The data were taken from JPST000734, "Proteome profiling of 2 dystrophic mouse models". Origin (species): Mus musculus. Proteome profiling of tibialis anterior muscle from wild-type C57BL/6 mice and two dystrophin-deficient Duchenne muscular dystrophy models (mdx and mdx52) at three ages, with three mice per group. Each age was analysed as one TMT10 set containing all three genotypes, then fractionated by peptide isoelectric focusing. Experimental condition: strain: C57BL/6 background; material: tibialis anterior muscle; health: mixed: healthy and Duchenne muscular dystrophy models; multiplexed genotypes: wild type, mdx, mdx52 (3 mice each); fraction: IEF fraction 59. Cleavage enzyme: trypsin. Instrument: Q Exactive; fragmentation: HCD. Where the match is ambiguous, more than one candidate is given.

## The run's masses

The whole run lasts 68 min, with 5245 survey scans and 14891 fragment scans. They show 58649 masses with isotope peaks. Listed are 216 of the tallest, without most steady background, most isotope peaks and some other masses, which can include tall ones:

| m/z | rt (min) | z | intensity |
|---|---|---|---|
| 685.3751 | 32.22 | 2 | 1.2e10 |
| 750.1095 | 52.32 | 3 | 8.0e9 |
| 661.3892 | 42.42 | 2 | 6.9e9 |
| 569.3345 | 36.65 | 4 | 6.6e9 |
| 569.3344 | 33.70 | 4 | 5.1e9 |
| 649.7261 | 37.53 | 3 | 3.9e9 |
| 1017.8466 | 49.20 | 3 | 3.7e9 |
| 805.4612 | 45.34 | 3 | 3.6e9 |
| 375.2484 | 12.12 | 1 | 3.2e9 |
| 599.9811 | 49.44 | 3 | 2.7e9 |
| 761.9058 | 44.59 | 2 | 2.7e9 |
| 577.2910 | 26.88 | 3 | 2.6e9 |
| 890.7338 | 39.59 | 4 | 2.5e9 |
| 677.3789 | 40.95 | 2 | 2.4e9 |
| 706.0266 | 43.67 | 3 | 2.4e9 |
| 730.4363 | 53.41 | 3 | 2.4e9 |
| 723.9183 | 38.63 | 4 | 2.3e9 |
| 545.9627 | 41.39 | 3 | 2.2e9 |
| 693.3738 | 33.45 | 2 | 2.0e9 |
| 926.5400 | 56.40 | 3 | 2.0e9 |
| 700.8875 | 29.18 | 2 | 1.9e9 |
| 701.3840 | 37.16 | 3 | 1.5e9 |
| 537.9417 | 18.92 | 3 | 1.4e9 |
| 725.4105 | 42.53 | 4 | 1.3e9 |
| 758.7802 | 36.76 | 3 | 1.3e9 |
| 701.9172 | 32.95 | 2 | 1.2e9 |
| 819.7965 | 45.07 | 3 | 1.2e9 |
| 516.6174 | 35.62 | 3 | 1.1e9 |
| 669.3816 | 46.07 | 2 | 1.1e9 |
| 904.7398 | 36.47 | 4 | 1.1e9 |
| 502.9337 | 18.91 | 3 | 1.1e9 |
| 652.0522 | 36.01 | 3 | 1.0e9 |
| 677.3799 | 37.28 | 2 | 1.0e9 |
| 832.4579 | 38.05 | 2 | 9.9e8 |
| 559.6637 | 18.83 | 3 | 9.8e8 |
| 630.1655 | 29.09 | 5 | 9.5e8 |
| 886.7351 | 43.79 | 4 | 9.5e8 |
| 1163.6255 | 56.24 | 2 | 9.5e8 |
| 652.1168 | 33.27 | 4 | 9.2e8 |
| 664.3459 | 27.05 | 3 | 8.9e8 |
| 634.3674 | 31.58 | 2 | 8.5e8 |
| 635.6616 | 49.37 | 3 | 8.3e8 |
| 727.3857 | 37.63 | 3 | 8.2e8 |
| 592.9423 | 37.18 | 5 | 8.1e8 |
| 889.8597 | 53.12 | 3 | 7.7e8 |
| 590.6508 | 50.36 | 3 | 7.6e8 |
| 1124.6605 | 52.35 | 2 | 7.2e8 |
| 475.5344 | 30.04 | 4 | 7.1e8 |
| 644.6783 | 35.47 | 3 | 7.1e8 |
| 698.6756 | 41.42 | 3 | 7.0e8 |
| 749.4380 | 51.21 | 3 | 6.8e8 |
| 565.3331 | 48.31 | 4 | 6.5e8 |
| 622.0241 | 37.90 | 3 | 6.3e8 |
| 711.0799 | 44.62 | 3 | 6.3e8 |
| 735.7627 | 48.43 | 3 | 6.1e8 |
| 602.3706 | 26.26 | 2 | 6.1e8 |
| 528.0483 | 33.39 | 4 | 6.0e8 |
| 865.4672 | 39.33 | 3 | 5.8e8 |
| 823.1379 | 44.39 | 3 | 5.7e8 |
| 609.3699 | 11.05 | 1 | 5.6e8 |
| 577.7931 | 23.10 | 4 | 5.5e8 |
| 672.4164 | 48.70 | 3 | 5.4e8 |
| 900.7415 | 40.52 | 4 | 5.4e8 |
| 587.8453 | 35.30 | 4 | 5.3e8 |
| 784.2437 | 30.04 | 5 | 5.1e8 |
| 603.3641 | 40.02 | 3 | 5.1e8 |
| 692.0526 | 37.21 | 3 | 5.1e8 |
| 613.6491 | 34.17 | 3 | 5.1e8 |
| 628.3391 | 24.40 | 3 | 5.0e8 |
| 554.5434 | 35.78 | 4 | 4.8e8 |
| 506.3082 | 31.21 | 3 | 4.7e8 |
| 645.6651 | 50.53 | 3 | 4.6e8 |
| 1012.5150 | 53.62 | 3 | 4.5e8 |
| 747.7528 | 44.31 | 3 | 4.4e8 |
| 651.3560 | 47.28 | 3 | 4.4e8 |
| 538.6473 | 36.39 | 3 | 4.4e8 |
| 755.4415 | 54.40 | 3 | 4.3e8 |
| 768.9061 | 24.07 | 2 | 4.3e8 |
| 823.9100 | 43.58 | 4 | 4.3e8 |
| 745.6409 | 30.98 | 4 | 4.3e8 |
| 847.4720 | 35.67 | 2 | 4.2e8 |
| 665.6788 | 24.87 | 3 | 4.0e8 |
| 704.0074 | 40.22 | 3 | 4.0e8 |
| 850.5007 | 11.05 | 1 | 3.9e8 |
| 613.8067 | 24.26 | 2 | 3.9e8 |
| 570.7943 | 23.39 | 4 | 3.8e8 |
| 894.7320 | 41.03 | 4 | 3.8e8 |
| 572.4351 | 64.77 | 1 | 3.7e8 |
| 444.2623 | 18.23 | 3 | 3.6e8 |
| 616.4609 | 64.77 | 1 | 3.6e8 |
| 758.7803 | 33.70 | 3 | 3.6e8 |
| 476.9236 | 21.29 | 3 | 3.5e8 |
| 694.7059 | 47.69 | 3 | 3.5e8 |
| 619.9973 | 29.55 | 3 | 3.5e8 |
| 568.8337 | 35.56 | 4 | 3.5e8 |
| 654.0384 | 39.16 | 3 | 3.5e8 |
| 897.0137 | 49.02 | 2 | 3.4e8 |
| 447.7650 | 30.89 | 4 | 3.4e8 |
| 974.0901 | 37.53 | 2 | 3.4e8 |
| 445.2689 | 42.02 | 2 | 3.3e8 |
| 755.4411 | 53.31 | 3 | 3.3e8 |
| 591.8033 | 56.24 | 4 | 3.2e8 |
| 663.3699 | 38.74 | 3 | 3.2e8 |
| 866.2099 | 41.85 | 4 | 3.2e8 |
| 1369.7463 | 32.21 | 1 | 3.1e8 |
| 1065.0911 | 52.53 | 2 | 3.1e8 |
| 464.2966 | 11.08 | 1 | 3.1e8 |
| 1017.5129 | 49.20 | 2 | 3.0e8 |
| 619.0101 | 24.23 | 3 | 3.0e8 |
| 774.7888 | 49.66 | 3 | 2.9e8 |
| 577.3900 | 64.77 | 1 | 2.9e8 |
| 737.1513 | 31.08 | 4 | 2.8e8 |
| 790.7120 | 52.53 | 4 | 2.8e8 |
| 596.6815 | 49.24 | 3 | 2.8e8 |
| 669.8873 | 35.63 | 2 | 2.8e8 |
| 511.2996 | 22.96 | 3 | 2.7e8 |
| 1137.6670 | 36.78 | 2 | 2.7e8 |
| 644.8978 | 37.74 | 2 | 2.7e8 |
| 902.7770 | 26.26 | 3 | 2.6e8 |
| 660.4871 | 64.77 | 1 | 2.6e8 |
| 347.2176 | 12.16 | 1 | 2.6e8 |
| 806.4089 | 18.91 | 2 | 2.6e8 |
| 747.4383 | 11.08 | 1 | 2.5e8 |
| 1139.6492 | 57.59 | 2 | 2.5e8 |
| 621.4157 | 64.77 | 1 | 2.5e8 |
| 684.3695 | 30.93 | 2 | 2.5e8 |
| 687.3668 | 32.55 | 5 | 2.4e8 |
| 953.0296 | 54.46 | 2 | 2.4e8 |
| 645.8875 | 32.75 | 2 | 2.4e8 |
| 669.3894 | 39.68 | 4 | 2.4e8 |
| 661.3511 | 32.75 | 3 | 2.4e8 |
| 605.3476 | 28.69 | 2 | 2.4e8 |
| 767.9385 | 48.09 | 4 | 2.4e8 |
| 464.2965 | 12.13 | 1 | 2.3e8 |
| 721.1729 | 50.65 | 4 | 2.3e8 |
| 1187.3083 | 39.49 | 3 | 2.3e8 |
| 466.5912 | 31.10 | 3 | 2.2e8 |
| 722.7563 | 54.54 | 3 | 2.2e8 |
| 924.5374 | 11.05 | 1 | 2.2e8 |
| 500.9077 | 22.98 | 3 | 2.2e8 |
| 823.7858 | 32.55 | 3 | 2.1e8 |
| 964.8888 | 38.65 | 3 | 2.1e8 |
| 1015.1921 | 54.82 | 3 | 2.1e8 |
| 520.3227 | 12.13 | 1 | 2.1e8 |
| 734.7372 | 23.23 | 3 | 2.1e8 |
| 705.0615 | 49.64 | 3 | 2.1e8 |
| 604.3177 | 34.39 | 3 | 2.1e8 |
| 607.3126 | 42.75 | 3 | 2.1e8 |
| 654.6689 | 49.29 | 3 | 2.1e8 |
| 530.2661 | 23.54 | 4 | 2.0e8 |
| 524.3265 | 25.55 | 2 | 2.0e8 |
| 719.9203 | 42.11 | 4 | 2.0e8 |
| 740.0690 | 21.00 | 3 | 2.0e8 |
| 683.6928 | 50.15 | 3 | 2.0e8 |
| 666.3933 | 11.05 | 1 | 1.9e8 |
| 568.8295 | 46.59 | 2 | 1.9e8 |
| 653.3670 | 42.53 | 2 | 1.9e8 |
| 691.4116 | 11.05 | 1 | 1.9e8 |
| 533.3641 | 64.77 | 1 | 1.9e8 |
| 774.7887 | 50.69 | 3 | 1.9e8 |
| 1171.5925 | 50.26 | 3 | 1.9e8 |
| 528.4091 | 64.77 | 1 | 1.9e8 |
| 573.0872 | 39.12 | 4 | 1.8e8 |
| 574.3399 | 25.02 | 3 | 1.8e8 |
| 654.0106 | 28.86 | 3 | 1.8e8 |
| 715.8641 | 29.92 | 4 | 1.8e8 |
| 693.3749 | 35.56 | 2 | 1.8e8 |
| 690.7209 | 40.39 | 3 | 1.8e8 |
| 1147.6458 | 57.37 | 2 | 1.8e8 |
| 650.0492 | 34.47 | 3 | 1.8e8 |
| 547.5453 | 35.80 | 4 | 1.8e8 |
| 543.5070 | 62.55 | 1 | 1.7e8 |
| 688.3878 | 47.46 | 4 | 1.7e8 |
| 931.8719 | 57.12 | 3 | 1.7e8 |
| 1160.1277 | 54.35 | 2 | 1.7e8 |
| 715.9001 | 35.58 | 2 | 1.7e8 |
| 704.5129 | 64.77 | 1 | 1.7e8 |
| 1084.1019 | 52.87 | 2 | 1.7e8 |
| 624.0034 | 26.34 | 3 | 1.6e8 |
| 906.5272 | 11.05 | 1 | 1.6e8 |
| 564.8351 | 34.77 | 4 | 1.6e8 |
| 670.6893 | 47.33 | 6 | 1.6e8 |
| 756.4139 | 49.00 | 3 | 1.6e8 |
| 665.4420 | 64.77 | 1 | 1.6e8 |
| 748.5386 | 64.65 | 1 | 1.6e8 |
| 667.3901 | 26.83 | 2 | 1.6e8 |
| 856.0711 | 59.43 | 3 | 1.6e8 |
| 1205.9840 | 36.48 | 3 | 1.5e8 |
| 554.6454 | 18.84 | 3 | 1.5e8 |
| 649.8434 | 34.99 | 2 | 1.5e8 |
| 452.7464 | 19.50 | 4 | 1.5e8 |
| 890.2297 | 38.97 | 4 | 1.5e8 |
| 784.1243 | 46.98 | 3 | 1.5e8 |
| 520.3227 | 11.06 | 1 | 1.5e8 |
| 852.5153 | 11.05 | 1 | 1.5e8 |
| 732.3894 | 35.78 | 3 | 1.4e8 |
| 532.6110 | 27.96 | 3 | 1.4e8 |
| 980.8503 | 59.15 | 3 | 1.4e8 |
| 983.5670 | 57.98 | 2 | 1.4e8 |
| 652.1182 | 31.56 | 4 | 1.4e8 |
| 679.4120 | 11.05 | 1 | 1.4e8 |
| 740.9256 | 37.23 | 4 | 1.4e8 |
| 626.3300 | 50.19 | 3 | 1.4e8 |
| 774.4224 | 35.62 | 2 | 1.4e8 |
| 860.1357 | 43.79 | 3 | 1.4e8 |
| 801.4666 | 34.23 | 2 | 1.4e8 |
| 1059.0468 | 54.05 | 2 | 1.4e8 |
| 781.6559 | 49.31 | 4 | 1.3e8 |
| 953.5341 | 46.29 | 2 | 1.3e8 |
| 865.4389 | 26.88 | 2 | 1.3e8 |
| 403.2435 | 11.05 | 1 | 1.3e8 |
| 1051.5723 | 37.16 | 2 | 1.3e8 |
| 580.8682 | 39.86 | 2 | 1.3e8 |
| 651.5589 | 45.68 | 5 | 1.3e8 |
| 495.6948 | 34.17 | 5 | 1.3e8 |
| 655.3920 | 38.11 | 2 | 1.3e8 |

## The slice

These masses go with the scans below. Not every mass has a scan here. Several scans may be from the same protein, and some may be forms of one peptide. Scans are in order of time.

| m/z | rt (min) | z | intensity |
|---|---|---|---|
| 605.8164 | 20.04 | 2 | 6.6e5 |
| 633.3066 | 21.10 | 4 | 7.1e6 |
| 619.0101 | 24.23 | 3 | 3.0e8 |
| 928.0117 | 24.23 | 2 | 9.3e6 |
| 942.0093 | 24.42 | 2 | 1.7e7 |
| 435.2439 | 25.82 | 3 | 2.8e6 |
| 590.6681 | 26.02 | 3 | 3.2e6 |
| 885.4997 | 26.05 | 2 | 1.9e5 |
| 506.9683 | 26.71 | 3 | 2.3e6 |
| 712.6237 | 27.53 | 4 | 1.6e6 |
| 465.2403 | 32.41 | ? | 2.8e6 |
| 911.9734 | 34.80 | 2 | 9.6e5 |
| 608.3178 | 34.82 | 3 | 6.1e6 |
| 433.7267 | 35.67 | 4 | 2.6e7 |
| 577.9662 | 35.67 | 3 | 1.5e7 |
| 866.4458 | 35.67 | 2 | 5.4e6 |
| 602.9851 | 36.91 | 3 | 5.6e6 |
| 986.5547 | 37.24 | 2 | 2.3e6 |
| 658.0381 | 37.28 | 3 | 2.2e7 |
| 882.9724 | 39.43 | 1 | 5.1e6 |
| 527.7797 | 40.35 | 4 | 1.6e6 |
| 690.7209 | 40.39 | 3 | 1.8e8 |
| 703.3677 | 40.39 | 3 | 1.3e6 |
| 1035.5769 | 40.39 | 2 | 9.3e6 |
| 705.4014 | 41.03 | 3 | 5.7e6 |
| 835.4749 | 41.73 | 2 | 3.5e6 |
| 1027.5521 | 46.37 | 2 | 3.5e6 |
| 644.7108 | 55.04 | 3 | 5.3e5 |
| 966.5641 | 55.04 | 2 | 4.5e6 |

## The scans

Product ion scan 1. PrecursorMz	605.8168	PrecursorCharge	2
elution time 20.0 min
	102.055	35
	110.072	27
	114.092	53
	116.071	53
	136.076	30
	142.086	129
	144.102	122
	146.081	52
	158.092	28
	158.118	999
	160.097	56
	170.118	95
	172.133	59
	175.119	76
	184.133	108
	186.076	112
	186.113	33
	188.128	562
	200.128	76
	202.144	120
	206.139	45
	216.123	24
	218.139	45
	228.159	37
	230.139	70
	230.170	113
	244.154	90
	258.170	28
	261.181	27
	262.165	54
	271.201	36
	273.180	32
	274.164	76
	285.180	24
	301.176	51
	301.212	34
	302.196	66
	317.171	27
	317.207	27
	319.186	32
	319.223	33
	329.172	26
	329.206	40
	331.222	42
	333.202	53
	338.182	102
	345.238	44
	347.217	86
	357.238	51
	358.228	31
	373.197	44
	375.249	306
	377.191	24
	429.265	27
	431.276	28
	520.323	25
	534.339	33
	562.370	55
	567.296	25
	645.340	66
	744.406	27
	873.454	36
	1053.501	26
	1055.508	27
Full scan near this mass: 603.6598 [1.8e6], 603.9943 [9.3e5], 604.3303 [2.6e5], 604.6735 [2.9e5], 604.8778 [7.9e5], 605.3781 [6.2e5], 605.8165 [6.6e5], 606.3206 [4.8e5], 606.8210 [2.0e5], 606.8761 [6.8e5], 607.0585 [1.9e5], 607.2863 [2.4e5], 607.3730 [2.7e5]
Proposed sequence: [TMT6plex]-QASEVEYR - 90%
Annotated peaks: 175.12 is y1, 338.18 is y2, 358.23 is b1, 429.27 is b2, 645.34 is b4, 744.41 is b5, 873.45 is b6, 158.09 is y1-NH3, 102.06 is imm(E), 136.08 is imm(Y), 230.17 is intact tag

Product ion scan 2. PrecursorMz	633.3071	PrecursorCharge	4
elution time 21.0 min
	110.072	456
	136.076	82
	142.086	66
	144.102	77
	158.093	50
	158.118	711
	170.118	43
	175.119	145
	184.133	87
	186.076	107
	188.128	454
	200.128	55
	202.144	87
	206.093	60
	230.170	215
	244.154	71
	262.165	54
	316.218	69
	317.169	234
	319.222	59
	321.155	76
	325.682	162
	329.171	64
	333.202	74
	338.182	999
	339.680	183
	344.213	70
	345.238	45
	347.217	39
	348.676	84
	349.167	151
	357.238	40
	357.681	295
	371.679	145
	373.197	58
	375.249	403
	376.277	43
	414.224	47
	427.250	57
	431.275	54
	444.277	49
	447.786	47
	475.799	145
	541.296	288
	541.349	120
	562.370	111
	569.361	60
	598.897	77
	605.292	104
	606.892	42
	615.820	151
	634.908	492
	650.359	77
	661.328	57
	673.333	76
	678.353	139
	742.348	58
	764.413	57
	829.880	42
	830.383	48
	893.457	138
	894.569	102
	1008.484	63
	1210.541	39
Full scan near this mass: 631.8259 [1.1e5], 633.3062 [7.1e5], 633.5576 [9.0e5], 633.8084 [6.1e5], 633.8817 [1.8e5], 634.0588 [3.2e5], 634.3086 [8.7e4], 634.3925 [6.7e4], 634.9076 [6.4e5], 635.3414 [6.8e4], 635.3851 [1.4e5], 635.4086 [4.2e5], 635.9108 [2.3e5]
Proposed sequence: [TMT6plex]-NM[Oxidation]NHIQSDN[Deamidated]EYK[TMT6plex]QDYR - 75%
Annotated peaks: 175.12 is y1, 338.18 is y2, 615.82 is y7 2+, 673.33 is y8 2+, 344.21 is b1, 605.29 is b3, 742.35 is b4, 371.68 is b4 2+, 158.09 is y1-NH3, 321.16 is y2-NH3, 829.88 is y11-NH3 2+, 427.25 is b2-CH4SO, 541.30 is b3-CH4SO, 678.35 is b4-CH4SO, 316.22 is a1, 764.41 is internal YK[TMT6plex]QD, 110.07 is imm(H), 136.08 is imm(Y), 230.17 is intact tag, 830.38 is y11-NH3 2+ M+1

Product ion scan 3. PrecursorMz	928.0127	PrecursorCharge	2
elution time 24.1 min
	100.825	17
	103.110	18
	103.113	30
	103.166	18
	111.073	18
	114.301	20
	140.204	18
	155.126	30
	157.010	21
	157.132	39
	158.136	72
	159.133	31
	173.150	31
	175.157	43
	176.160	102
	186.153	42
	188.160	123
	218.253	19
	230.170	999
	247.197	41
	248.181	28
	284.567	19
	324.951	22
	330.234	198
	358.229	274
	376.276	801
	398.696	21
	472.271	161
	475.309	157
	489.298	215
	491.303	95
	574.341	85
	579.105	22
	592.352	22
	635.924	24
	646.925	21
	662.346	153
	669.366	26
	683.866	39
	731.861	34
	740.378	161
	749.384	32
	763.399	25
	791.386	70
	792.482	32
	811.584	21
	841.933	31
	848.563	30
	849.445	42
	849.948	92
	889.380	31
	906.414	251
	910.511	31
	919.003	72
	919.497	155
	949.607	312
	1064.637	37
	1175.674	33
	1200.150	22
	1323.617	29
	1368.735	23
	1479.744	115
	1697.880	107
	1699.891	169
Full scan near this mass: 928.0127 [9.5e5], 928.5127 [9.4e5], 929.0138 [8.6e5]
Proposed sequence: [TMT6plex]-QNW[Trp->Kynurenin]EDTK[TMT6plex]DK[TMT6plex] - 90%
Annotated peaks: 376.28 is y1, 491.30 is y2, 848.56 is y3, 949.61 is y4, 475.31 is y4 2+, 1064.64 is y5, 358.23 is b1, 472.27 is b2, 662.35 is b3, 791.39 is b4, 906.41 is b5, 1479.74 is b8, 740.38 is b8 2+, 1175.67 is y6-H2O, 683.87 is y7-NH3 2+, 731.86 is b8-NH3 2+, 330.23 is a1, 919.00 is precursor-H2O 2+, 919.50 is precursor-NH3 2+, 574.34 is internal DTK[TMT6plex], 230.17 is intact tag

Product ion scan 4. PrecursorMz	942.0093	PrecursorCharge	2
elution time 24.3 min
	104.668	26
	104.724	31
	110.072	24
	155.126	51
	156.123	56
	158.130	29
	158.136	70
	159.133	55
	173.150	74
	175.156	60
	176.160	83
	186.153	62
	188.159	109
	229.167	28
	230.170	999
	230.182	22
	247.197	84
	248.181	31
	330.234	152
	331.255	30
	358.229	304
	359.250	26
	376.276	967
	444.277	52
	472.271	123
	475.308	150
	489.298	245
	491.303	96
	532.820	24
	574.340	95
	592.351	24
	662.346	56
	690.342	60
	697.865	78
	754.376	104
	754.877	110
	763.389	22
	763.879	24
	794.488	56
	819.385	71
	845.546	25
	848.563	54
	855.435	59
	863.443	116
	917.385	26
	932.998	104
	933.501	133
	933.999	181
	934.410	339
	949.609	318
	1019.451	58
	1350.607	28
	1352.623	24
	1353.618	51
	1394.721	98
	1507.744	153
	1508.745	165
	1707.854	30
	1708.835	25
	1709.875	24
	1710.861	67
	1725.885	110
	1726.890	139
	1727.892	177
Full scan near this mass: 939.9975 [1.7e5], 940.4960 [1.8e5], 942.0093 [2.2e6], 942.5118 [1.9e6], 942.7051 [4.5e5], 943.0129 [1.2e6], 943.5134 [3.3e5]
Relative to scan 3, this peptide measures about 27.99 Da heavier. Recurring here: scan 3's b1, b2, y1, y2, y3, y4 and y4 2+. Shifted by that mass, divided by the ion's charge: scan 3's b3 to 690.34, b4 to 819.39, b5 to 934.41, b8 to 1507.74, b8 2+ to 754.38.
Proposed sequence: [TMT6plex]-QNW[Dioxidation]EDTK[TMT6plex]DK[TMT6plex] - 90%
Annotated peaks: 376.28 is y1, 491.30 is y2, 848.56 is y3, 949.61 is y4, 475.31 is y4 2+, 532.82 is y5 2+, 358.23 is b1, 472.27 is b2, 690.34 is b3, 819.39 is b4, 934.41 is b5, 1507.74 is b8, 754.38 is b8 2+, 359.25 is y1-NH3, 1394.72 is y7-NH3, 697.87 is y7-NH3 2+, 917.39 is b5-NH3, 330.23 is a1, 444.28 is a2, 662.35 is a3, 933.00 is precursor-H2O 2+, 933.50 is precursor-NH3 2+, 574.34 is internal DTK[TMT6plex], 230.17 is intact tag, 754.88 is b8 2+ M+1, 934.00 is precursor-NH3 2+ M+1, 1508.75 is b8 M+1

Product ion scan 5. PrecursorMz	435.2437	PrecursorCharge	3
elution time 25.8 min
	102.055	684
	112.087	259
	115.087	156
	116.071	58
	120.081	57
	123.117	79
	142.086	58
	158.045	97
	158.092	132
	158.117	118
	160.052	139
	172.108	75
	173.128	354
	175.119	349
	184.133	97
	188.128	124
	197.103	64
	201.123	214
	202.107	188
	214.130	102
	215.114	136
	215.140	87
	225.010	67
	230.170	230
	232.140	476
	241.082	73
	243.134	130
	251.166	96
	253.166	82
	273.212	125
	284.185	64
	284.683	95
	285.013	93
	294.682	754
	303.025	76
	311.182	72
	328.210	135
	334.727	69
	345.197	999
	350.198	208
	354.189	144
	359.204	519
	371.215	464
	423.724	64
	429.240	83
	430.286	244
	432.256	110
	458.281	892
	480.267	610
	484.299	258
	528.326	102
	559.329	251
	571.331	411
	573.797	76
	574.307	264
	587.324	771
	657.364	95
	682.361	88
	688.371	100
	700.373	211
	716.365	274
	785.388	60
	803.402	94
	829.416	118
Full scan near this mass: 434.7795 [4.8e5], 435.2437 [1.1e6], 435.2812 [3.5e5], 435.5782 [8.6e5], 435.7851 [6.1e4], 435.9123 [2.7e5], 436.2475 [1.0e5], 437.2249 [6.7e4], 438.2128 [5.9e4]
Proposed sequence: [TMT6plex]-DLEESIRGR - 99%
Annotated peaks: 175.12 is y1, 232.14 is y2, 251.17 is y4 2+, 294.68 is y5 2+, 359.20 is y6 2+, 423.72 is y7 2+, 480.27 is y8 2+, 345.20 is b1, 458.28 is b2, 587.32 is b3, 716.37 is b4, 803.40 is b5, 158.09 is y1-NH3, 214.13 is y2-H2O, 215.11 is y2-NH3, 371.22 is y3-NH3, 484.30 is y4-NH3, 571.33 is y5-NH3, 700.37 is y6-NH3, 350.20 is y6-H2O 2+, 829.42 is y7-NH3, 785.39 is b5-H2O, 430.29 is a2, 559.33 is a3, 688.37 is a4, 429.24 is precursor-H2O 3+, 173.13 is internal SI-CO, 201.12 is internal SI, 215.14 is internal LE-CO, 243.13 is internal LE, 102.06 is imm(E), 112.09 is imm(R-NH3), 230.17 is intact tag

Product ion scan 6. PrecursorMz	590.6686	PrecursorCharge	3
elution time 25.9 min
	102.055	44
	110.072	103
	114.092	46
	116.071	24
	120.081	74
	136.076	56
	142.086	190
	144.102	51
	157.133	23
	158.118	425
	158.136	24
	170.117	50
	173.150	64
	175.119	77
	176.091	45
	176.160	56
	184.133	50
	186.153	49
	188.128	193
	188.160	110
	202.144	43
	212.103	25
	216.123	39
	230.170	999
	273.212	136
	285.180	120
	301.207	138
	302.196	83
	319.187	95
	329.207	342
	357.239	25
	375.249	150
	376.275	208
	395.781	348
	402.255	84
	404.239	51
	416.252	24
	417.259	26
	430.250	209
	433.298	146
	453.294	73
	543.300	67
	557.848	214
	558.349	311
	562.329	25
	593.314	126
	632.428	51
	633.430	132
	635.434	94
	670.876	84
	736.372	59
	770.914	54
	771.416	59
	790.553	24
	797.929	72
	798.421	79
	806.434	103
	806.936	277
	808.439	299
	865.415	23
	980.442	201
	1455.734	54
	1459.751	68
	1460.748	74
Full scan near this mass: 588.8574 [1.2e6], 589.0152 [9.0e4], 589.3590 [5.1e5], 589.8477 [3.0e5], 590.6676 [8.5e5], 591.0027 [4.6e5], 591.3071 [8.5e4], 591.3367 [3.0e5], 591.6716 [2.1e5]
Proposed sequence: [TMT6plex]-AEYE[Methyl]EDK[TMT6plex]GK[TMT6plex] - 85%
Annotated peaks: 376.28 is y1, 433.30 is y2, 790.55 is y3, 395.78 is y3 2+, 453.29 is y4 2+, 670.88 is y7 2+, 301.21 is b1, 430.25 is b2, 593.31 is b3, 736.37 is b4, 865.42 is b5, 980.44 is b6, 273.21 is a1, 402.26 is a2, 102.06 is imm(E), 136.08 is imm(Y), 230.17 is intact tag

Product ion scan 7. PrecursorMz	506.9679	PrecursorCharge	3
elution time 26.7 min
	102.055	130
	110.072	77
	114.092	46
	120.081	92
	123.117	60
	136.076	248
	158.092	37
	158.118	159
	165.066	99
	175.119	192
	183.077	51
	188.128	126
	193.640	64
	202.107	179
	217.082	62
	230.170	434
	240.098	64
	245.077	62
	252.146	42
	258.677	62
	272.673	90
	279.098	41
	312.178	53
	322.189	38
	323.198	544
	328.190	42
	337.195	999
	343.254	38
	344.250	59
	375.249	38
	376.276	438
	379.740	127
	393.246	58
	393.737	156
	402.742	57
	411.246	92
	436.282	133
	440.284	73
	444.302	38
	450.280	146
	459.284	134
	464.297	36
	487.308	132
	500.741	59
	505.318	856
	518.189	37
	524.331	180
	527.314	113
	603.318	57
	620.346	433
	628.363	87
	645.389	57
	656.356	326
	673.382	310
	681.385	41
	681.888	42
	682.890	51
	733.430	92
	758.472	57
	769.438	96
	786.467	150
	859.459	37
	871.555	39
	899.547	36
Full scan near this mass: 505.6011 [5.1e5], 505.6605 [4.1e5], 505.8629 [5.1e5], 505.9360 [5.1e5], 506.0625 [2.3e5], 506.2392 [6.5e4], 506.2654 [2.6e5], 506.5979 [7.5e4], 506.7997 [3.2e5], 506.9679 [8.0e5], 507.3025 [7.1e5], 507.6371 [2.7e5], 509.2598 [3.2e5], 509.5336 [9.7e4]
Proposed sequence: [TMT6plex]-RASEILN[Deamidated]EK[TMT6plex] - 99%
Annotated peaks: 376.28 is y1, 505.32 is y2, 620.35 is y3, 733.43 is y4, 193.64 is b1 2+, 272.67 is b3 2+, 673.38 is b4, 337.20 is b4 2+, 786.47 is b5, 393.74 is b5 2+, 899.55 is b6, 450.28 is b6 2+, 487.31 is y2-H2O, 603.32 is y3-NH3, 440.28 is b2-NH3, 527.31 is b3-NH3, 656.36 is b4-NH3, 328.19 is b4-H2O 2+, 769.44 is b5-NH3, 645.39 is a4, 758.47 is a5, 871.56 is a6, 217.08 is internal SE, 245.08 is internal N[Deamidated]E, 102.06 is imm(E), 230.17 is intact tag

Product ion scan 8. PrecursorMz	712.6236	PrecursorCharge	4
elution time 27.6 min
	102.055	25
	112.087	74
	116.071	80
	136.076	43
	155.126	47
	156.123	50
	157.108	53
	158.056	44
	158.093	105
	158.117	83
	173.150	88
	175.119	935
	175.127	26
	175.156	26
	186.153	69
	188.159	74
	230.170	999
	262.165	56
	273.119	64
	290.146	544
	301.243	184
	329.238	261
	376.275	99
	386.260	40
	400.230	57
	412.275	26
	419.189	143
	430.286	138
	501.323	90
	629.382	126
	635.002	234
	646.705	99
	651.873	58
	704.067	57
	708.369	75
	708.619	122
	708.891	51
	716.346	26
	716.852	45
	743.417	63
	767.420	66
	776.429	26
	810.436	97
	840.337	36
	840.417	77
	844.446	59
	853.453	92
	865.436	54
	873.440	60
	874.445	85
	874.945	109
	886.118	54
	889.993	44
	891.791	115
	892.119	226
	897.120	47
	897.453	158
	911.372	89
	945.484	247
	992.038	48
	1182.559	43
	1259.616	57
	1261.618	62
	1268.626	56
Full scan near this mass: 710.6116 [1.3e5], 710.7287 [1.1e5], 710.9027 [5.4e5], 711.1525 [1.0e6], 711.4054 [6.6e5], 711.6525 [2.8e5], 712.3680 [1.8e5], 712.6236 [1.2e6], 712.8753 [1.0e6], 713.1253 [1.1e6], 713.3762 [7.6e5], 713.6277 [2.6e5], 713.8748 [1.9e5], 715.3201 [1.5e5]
Proposed sequence: [TMT6plex]-VTAQNSDK[TMT6plex]NYK[TMT6plex]AEYEEDR - 99%
Annotated peaks: 175.12 is y1, 290.15 is y2, 419.19 is y3, 840.34 is y6, 911.37 is y7, 1268.63 is y8, 716.35 is y9 2+, 635.00 is y11 3+, 840.42 is y17 3+, 329.24 is b1, 430.29 is b2, 501.32 is b3, 629.38 is b4, 743.42 is b5, 945.48 is b7, 651.87 is b8 2+, 708.89 is b9 2+, 767.42 is b14 3+, 810.44 is b15 3+, 853.45 is b16 3+, 891.79 is b17 3+, 157.11 is y1-H2O, 158.09 is y1-NH3, 273.12 is y2-NH3, 412.28 is b2-H2O, 301.24 is a1, 708.37 is precursor-NH3 4+, 102.06 is imm(E), 112.09 is imm(R-NH3), 136.08 is imm(Y), 230.17 is intact tag, 708.62 is precursor-NH3 4+ M+1, 716.85 is y9 2+ M+1, 892.12 is b17 3+ M+1

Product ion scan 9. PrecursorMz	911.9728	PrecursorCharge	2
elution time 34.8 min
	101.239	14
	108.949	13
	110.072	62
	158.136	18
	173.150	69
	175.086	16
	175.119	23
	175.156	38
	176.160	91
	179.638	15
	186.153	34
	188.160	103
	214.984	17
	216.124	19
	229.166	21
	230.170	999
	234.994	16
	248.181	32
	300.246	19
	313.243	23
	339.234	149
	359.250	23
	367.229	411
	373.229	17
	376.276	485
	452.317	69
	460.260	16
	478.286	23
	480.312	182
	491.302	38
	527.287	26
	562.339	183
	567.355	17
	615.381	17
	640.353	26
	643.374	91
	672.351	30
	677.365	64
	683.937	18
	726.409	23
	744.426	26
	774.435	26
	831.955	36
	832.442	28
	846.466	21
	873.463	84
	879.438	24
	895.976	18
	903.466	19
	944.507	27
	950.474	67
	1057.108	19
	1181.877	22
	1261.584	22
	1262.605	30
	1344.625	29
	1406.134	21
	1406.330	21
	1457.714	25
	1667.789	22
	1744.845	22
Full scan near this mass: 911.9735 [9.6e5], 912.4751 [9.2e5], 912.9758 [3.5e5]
Proposed sequence: [TMT6plex]-HLYTEAW[Oxidation]DADK[TMT6plex] - 90%
Annotated peaks: 376.28 is y1, 491.30 is y2, 562.34 is y3, 677.37 is y4, 879.44 is y5, 950.47 is y6, 367.23 is b1, 480.31 is b2, 643.37 is b3, 744.43 is b4, 873.46 is b5, 944.51 is b6, 359.25 is y1-NH3, 726.41 is b4-H2O, 339.23 is a1, 452.32 is a2, 615.38 is a3, 903.47 is precursor-NH3 2+, 110.07 is imm(H), 230.17 is intact tag

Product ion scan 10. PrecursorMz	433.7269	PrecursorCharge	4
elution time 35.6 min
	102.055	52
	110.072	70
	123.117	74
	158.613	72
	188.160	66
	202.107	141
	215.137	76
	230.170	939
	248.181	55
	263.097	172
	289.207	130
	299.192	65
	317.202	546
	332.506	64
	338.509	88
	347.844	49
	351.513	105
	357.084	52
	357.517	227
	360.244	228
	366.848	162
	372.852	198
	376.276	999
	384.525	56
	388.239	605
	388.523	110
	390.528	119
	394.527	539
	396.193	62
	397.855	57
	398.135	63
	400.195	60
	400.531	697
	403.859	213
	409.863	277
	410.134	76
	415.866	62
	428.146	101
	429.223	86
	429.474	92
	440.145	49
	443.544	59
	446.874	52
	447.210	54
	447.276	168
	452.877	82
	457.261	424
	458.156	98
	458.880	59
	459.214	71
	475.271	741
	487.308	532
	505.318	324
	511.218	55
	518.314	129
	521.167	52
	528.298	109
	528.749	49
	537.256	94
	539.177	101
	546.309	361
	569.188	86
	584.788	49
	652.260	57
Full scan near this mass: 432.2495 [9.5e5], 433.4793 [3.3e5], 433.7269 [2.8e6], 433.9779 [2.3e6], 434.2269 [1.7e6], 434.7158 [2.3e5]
Proposed sequence: [TMT6plex]-SASALSISGGEEK[TMT6plex] plus a calcium ion in place of two protons (+37.947 Da), site not determined - 90%
Annotated peaks: 376.28 is y1, 505.32 is y2, 537.26 is y8 2+, 317.20 is b1, 388.24 is b2, 475.27 is b3, 546.31 is b4, 487.31 is y2-H2O, 584.79 is y9-H2O 2+, 457.26 is b3-H2O, 528.30 is b4-H2O, 289.21 is a1, 360.24 is a2, 447.28 is a3, 518.31 is a4, 429.22 is precursor-H2O 4+, 429.47 is precursor-NH3 4+, 102.06 is imm(E), 230.17 is intact tag

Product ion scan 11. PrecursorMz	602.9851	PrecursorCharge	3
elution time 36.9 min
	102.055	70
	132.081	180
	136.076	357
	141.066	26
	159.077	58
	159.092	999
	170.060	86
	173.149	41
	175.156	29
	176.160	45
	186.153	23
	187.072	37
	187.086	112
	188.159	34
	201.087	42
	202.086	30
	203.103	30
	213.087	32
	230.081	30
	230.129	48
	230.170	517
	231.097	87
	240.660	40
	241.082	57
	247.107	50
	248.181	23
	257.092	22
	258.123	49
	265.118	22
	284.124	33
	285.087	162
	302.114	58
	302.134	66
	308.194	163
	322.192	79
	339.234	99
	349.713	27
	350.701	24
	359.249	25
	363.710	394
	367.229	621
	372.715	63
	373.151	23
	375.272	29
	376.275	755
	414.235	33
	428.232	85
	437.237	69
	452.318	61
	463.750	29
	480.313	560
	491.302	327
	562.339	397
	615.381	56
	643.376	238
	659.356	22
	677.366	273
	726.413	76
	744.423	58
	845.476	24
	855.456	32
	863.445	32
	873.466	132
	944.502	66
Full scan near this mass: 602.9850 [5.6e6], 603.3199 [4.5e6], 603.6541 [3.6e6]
Relative to scan 9, the neutral mass is about 16.00 Da lighter. Recurring here: scan 9's b3, b4, b5, b6, y1, y2, y3 and y4. Shifted by that mass: scan 9's y5 to 863.45.
Proposed sequence: [TMT6plex]-HLYTEAWDADK[TMT6plex] - 99%
Annotated peaks: 376.28 is y1, 491.30 is y2, 562.34 is y3, 677.37 is y4, 863.45 is y5, 367.23 is b1, 480.31 is b2, 240.66 is b2 2+, 643.38 is b3, 322.19 is b3 2+, 744.42 is b4, 372.72 is b4 2+, 873.47 is b5, 437.24 is b5 2+, 944.50 is b6, 359.25 is y1-NH3, 659.36 is y4-H2O, 726.41 is b4-H2O, 363.71 is b4-H2O 2+, 855.46 is b5-H2O, 428.23 is b5-H2O 2+, 463.75 is b6-H2O 2+, 339.23 is a1, 452.32 is a2, 615.38 is a3, 845.48 is a5, 159.08 is internal DA-CO, 187.07 is internal DA, 201.09 is internal EA, 203.10 is internal TE-CO, 213.09 is internal TE-H2O, 230.13 is internal AW-CO, 231.10 is internal TE, 247.11 is internal YT-H2O, 258.12 is internal AW, 265.12 is internal YT, 284.12 is internal TEA-H2O, 302.11 is internal WD, 302.13 is internal TEA, 373.15 is internal AWD, 102.06 is imm(E), 136.08 is imm(Y), 159.09 is imm(W), 230.17 is intact tag

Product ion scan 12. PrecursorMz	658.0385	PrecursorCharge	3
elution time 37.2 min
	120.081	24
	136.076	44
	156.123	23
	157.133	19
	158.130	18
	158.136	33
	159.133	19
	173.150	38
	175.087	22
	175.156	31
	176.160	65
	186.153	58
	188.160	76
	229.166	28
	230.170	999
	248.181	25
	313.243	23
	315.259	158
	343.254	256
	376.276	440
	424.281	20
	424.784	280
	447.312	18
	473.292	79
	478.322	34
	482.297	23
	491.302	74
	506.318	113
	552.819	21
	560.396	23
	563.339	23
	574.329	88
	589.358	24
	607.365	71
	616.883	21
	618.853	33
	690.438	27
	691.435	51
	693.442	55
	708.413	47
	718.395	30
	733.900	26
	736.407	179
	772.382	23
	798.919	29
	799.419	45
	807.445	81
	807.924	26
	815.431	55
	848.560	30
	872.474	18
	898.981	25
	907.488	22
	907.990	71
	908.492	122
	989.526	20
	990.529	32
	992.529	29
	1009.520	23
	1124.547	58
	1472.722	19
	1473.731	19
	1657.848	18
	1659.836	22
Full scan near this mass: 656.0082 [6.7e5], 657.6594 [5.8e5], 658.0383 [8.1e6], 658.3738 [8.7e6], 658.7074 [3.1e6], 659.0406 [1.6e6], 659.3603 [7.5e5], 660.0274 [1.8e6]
Proposed sequence: [TMT6plex]-LYTEAW[Oxidation]DK[TMT6plex]DK[TMT6plex] - 90%
Annotated peaks: 376.28 is y1, 491.30 is y2, 848.56 is y3, 424.78 is y3 2+, 482.30 is y4 2+, 618.85 is y6 2+, 733.90 is y8 2+, 815.43 is y9 2+, 343.25 is b1, 506.32 is b2, 607.37 is b3, 736.41 is b4, 807.45 is b5, 1009.52 is b6, 1124.55 is b7, 798.92 is b9 2+, 473.29 is y2-H2O, 574.33 is y5-H2O 2+, 589.36 is b3-H2O, 718.40 is b4-H2O, 315.26 is a1, 478.32 is a2, 708.41 is a4, 136.08 is imm(Y), 230.17 is intact tag, 799.42 is b9 2+ M+1

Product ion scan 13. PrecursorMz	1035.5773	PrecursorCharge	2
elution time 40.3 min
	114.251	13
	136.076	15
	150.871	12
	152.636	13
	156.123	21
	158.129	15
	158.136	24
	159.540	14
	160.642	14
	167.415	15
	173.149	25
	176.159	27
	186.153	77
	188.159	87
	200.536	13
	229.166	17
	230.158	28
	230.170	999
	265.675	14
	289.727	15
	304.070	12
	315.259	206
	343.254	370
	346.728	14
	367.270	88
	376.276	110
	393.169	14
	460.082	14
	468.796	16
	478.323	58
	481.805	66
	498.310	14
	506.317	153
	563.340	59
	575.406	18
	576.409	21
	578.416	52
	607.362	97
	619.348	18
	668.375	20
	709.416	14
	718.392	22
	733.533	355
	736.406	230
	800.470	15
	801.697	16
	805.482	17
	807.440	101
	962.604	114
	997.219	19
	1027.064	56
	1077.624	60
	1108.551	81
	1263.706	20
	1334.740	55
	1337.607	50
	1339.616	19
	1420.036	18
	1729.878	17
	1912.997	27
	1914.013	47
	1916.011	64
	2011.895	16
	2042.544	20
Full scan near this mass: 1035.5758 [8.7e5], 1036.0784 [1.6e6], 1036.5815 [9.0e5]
Proposed sequence: [TMT6plex]-LYTEAWDNDK[TMT6plex]K[TMT6plex] - 99%
Annotated peaks: 376.28 is y1, 733.53 is y2, 962.60 is y4, 1077.62 is y5, 1263.71 is y6, 1334.74 is y7, 343.25 is b1, 506.32 is b2, 607.36 is b3, 736.41 is b4, 807.44 is b5, 1108.55 is b7, 1337.61 is b9, 718.39 is b4-H2O, 315.26 is a1, 478.32 is a2, 1027.06 is precursor-NH3 2+, 136.08 is imm(Y), 230.17 is intact tag

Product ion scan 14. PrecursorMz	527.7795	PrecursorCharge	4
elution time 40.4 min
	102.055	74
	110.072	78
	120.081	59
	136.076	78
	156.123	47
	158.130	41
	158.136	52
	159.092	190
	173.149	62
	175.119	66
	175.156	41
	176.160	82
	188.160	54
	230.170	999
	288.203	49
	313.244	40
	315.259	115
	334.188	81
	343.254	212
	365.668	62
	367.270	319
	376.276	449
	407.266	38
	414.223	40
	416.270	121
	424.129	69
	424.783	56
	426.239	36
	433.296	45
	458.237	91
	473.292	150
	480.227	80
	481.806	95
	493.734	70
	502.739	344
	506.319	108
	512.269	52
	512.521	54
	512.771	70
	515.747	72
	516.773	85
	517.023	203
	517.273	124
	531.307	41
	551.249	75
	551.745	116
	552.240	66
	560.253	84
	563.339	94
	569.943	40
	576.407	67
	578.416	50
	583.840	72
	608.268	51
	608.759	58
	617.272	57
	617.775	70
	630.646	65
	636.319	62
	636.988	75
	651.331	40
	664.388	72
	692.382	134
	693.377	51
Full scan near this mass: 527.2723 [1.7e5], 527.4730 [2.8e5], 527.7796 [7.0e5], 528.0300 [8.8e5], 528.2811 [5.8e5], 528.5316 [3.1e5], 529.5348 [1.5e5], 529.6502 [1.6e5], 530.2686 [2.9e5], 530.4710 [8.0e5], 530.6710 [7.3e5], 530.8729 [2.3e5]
Against scan 13, the neutral mass is about 37.95 Da heavier. Shared peaks include that scan's b1, b2 and y1.
Proposed sequence: [TMT6plex]-LYTEAWDNDK[TMT6plex]K[TMT6plex] plus a calcium ion in place of two protons (+37.947 Da), site not determined - 90%
Annotated peaks: 376.28 is y1, 367.27 is y2 2+, 424.78 is y3 2+, 481.81 is y4 2+, 651.33 is y6 2+, 458.24 is y7 3+, 343.25 is b1, 506.32 is b2, 416.27 is y3-NH3 2+, 473.29 is y4-NH3 2+, 315.26 is a1, 102.06 is imm(E), 136.08 is imm(Y), 159.09 is imm(W), 230.17 is intact tag

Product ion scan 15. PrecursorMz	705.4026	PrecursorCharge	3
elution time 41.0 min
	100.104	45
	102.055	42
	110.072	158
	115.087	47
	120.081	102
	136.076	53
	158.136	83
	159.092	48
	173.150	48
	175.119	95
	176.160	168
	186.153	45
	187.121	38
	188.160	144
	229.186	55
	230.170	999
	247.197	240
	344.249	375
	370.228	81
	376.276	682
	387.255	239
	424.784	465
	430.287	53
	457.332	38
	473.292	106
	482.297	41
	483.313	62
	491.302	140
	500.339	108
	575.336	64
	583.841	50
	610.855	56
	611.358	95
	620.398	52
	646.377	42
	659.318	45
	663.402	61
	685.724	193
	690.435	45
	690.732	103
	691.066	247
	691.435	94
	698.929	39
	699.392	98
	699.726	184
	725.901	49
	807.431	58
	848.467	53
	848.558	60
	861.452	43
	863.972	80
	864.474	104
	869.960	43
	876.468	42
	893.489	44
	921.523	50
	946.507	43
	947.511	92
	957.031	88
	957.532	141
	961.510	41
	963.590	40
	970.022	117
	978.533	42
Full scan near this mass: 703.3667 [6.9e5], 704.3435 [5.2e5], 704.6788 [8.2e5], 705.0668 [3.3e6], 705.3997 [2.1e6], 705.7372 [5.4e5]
Proposed sequence: [TMT6plex]-RLYTEAWDK[TMT6plex]DK[TMT6plex] isolated at M+2 - 90%
Annotated peaks: 376.28 is y1, 491.30 is y2, 848.56 is y3, 424.78 is y3 2+, 963.59 is y4, 482.30 is y4 2+, 575.34 is y5 2+, 610.86 is y6 2+, 725.90 is y8 2+, 807.43 is y9 2+, 863.97 is y10 2+, 473.29 is y2-H2O, 102.06 is imm(E), 136.08 is imm(Y), 159.09 is imm(W), 230.17 is intact tag, 611.36 is y6 2+ M+1, 864.47 is y10 2+ M+1

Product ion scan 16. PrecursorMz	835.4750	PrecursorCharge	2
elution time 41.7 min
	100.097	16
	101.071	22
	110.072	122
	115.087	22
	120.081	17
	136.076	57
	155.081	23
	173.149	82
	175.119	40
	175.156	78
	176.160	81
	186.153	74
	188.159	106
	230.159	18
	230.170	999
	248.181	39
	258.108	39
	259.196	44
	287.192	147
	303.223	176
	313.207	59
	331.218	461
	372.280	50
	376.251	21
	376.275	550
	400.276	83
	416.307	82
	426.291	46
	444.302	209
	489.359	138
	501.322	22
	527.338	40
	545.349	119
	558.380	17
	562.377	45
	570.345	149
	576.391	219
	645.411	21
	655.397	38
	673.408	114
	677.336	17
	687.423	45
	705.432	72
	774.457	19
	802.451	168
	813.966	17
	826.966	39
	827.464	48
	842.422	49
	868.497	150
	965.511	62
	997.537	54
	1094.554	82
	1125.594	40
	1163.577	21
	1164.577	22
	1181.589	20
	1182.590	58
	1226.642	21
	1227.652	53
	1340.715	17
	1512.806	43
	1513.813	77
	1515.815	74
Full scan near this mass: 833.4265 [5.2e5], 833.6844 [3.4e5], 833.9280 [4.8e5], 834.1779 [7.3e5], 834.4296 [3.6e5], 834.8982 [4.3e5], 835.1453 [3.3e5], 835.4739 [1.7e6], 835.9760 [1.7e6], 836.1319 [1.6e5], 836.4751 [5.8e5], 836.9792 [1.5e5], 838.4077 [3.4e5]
Proposed sequence: [TMT6plex]-TITQEYESIK[TMT6plex] - 99%
Annotated peaks: 376.28 is y1, 489.36 is y2, 576.39 is y3, 705.43 is y4, 868.50 is y5, 997.54 is y6, 1125.59 is y7, 1226.64 is y8, 331.22 is b1, 444.30 is b2, 545.35 is b3, 673.41 is b4, 802.45 is b5, 965.51 is b6, 1094.55 is b7, 1181.59 is b8, 558.38 is y3-H2O, 687.42 is y4-H2O, 426.29 is b2-H2O, 527.34 is b3-H2O, 655.40 is b4-H2O, 1163.58 is b8-H2O, 303.22 is a1, 416.31 is a2, 645.41 is a4, 774.46 is a5, 826.97 is precursor-NH3 2+, 258.11 is internal QE, 101.07 is imm(Q), 136.08 is imm(Y), 230.17 is intact tag, 827.46 is precursor-NH3 2+ M+1, 1164.58 is b8-H2O M+1

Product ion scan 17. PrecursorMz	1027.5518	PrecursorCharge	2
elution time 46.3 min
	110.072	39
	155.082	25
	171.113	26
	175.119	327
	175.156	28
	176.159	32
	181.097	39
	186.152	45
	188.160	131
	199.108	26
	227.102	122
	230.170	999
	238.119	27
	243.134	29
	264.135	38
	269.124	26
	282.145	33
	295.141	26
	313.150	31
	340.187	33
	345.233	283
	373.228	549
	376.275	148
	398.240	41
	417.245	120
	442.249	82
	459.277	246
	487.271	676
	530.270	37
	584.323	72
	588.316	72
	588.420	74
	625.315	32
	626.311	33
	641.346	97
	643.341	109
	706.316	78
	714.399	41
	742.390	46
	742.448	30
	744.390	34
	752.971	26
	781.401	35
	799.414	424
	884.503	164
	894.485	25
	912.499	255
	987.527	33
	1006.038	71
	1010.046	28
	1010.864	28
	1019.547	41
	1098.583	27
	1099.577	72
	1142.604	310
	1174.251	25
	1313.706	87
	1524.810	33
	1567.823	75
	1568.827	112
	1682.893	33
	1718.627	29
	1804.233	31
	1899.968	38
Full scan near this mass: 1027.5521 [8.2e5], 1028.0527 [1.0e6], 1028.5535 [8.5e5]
Proposed sequence: [TMT6plex]-E[Methyl]NPGTGIPTTVTPEIER - 90%
Annotated peaks: 175.12 is y1, 417.25 is y3, 643.34 is y5, 744.39 is y6, 1142.60 is y10, 1567.82 is y15, 373.23 is b1, 487.27 is b2, 584.32 is b3, 641.35 is b4, 742.39 is b5, 799.41 is b6, 912.50 is b7, 626.31 is y5-NH3, 781.40 is b6-H2O, 894.49 is b7-H2O, 345.23 is a1, 459.28 is a2, 714.40 is a5, 884.50 is a7, 155.08 is internal PG, 171.11 is internal GI, 181.10 is internal PT-H2O, 199.11 is internal PT, 227.10 is internal PE, 243.13 is internal EI, 269.12 is internal NPG, 313.15 is internal PGTG, 340.19 is internal PEI, 230.17 is intact tag, 1568.83 is y15 M+1

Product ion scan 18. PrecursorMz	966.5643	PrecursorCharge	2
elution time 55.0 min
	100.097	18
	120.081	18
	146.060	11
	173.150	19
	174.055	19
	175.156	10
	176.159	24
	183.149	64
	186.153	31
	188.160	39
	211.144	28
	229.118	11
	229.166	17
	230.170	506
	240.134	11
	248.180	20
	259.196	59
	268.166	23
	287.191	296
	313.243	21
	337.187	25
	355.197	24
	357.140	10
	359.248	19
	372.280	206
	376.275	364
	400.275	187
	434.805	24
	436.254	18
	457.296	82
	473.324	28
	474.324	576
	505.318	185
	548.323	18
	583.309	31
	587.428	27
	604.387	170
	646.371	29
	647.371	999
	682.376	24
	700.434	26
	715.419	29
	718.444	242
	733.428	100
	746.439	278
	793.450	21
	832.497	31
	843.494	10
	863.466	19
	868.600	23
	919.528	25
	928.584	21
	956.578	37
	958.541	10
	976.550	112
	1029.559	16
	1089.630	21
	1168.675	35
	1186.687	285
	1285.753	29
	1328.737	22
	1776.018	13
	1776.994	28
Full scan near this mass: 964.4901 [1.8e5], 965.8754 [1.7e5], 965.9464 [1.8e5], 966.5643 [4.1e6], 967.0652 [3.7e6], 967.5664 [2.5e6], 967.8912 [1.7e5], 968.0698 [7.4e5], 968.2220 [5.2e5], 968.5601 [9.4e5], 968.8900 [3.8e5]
Proposed sequence: [TMT6plex]-GIGW[Trp->Kynurenin]VPIGSVEVEK[TMT6plex] - 90%
Annotated peaks: 376.28 is y1, 505.32 is y2, 604.39 is y3, 733.43 is y4, 832.50 is y5, 919.53 is y6, 976.55 is y7, 1089.63 is y8, 1186.69 is y9, 1285.75 is y10, 287.19 is b1, 400.28 is b2, 457.30 is b3, 647.37 is b4, 746.44 is b5, 843.49 is b6, 956.58 is b7, 1328.74 is b11, 359.25 is y1-NH3, 715.42 is y4-H2O, 958.54 is y7-H2O, 1168.68 is y9-H2O, 259.20 is a1, 372.28 is a2, 718.44 is a5, 928.58 is a7, 183.15 is internal PI-CO, 211.14 is internal PI, 229.12 is internal VE, 268.17 is internal PIG, 355.20 is internal PIGS, 583.31 is internal PIGSVE, 230.17 is intact tag

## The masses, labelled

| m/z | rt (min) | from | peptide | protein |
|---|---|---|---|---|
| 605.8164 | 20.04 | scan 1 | [TMT6plex]-QASEVEYR | Neb |
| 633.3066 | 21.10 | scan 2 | [TMT6plex]-NM[Oxidation]NHIQSDN[Deamidated]EYK[TMT6plex]QDYR (uncertain) | Neb, if the peptide is right |
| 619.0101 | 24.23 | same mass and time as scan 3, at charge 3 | [TMT6plex]-QNW[Trp->Kynurenin]EDTK[TMT6plex]DK[TMT6plex] | Neb |
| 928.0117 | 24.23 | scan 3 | [TMT6plex]-QNW[Trp->Kynurenin]EDTK[TMT6plex]DK[TMT6plex] | Neb |
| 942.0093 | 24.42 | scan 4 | [TMT6plex]-QNW[Dioxidation]EDTK[TMT6plex]DK[TMT6plex] | Neb |
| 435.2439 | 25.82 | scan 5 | [TMT6plex]-DLEESIRGR | Neb |
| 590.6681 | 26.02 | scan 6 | [TMT6plex]-AEYE[Methyl]EDK[TMT6plex]GK[TMT6plex] | Neb |
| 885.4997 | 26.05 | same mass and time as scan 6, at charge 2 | [TMT6plex]-AEYE[Methyl]EDK[TMT6plex]GK[TMT6plex] | Neb |
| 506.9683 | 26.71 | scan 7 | [TMT6plex]-RASEILN[Deamidated]EK[TMT6plex] | Neb |
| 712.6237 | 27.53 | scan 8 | [TMT6plex]-VTAQNSDK[TMT6plex]NYK[TMT6plex]AEYEEDR | Neb |
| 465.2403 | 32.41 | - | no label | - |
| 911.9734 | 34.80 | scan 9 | [TMT6plex]-HLYTEAW[Oxidation]DADK[TMT6plex] | Neb |
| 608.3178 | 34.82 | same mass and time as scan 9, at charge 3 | [TMT6plex]-HLYTEAW[Oxidation]DADK[TMT6plex] | Neb |
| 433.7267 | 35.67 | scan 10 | [TMT6plex]-SASALSISGGEEK[TMT6plex] plus a calcium ion in place of two protons (+37.947 Da), site not determined | Neb |
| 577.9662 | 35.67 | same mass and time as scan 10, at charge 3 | [TMT6plex]-SASALSISGGEEK[TMT6plex] and a calcium ion in place of two protons (+37.947 Da), position not fixed by the fragments | Neb |
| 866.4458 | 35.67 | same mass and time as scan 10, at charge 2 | [TMT6plex]-SASALSISGGEEK[TMT6plex], carrying a calcium ion in place of two protons (+37.947 Da) at an undetermined site | Neb |
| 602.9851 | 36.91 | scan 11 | [TMT6plex]-HLYTEAWDADK[TMT6plex] | Neb |
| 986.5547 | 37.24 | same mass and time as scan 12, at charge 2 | [TMT6plex]-LYTEAW[Oxidation]DK[TMT6plex]DK[TMT6plex] | Neb |
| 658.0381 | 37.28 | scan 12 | [TMT6plex]-LYTEAW[Oxidation]DK[TMT6plex]DK[TMT6plex] | Neb |
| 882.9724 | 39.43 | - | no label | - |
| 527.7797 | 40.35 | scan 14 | [TMT6plex]-LYTEAWDNDK[TMT6plex]K[TMT6plex] + a calcium ion in place of two protons (+37.947 Da) (site open) | Neb |
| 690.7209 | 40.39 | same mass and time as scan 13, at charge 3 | [TMT6plex]-LYTEAWDNDK[TMT6plex]K[TMT6plex] | Neb |
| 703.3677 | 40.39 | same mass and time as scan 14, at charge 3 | [TMT6plex]-LYTEAWDNDK[TMT6plex]K[TMT6plex] + a calcium ion in place of two protons (+37.947 Da) (site open) | Neb |
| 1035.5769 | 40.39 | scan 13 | [TMT6plex]-LYTEAWDNDK[TMT6plex]K[TMT6plex] | Neb |
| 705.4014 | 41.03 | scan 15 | [TMT6plex]-RLYTEAWDK[TMT6plex]DK[TMT6plex] isolated at M+2 | Neb |
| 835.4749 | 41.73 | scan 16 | [TMT6plex]-TITQEYESIK[TMT6plex] | Neb |
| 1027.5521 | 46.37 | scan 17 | [TMT6plex]-E[Methyl]NPGTGIPTTVTPEIER | Neb |
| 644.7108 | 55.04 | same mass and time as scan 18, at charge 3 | [TMT6plex]-GIGW[Trp->Kynurenin]VPIGSVEVEK[TMT6plex] | Neb |
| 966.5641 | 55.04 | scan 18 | [TMT6plex]-GIGW[Trp->Kynurenin]VPIGSVEVEK[TMT6plex] | Neb |

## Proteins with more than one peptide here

- Scans 1, 3, 4, 5, 6, 7, 8, 9, 10, 11, 12, 13, 14, 15, 16, 17 and 18: 14 peptides of Nebulin (Neb, A0A571BF58). These scans cover residues 169-177, 444-461, 702-710, 716-725, 969-977, 2959-2969, 3689-3699, 3874-3887, 3931-3941, 6513-6520, 6736-6744, 6977-6993 and 7392-7404 of its 7523 residues. Scan 2 may belong here too.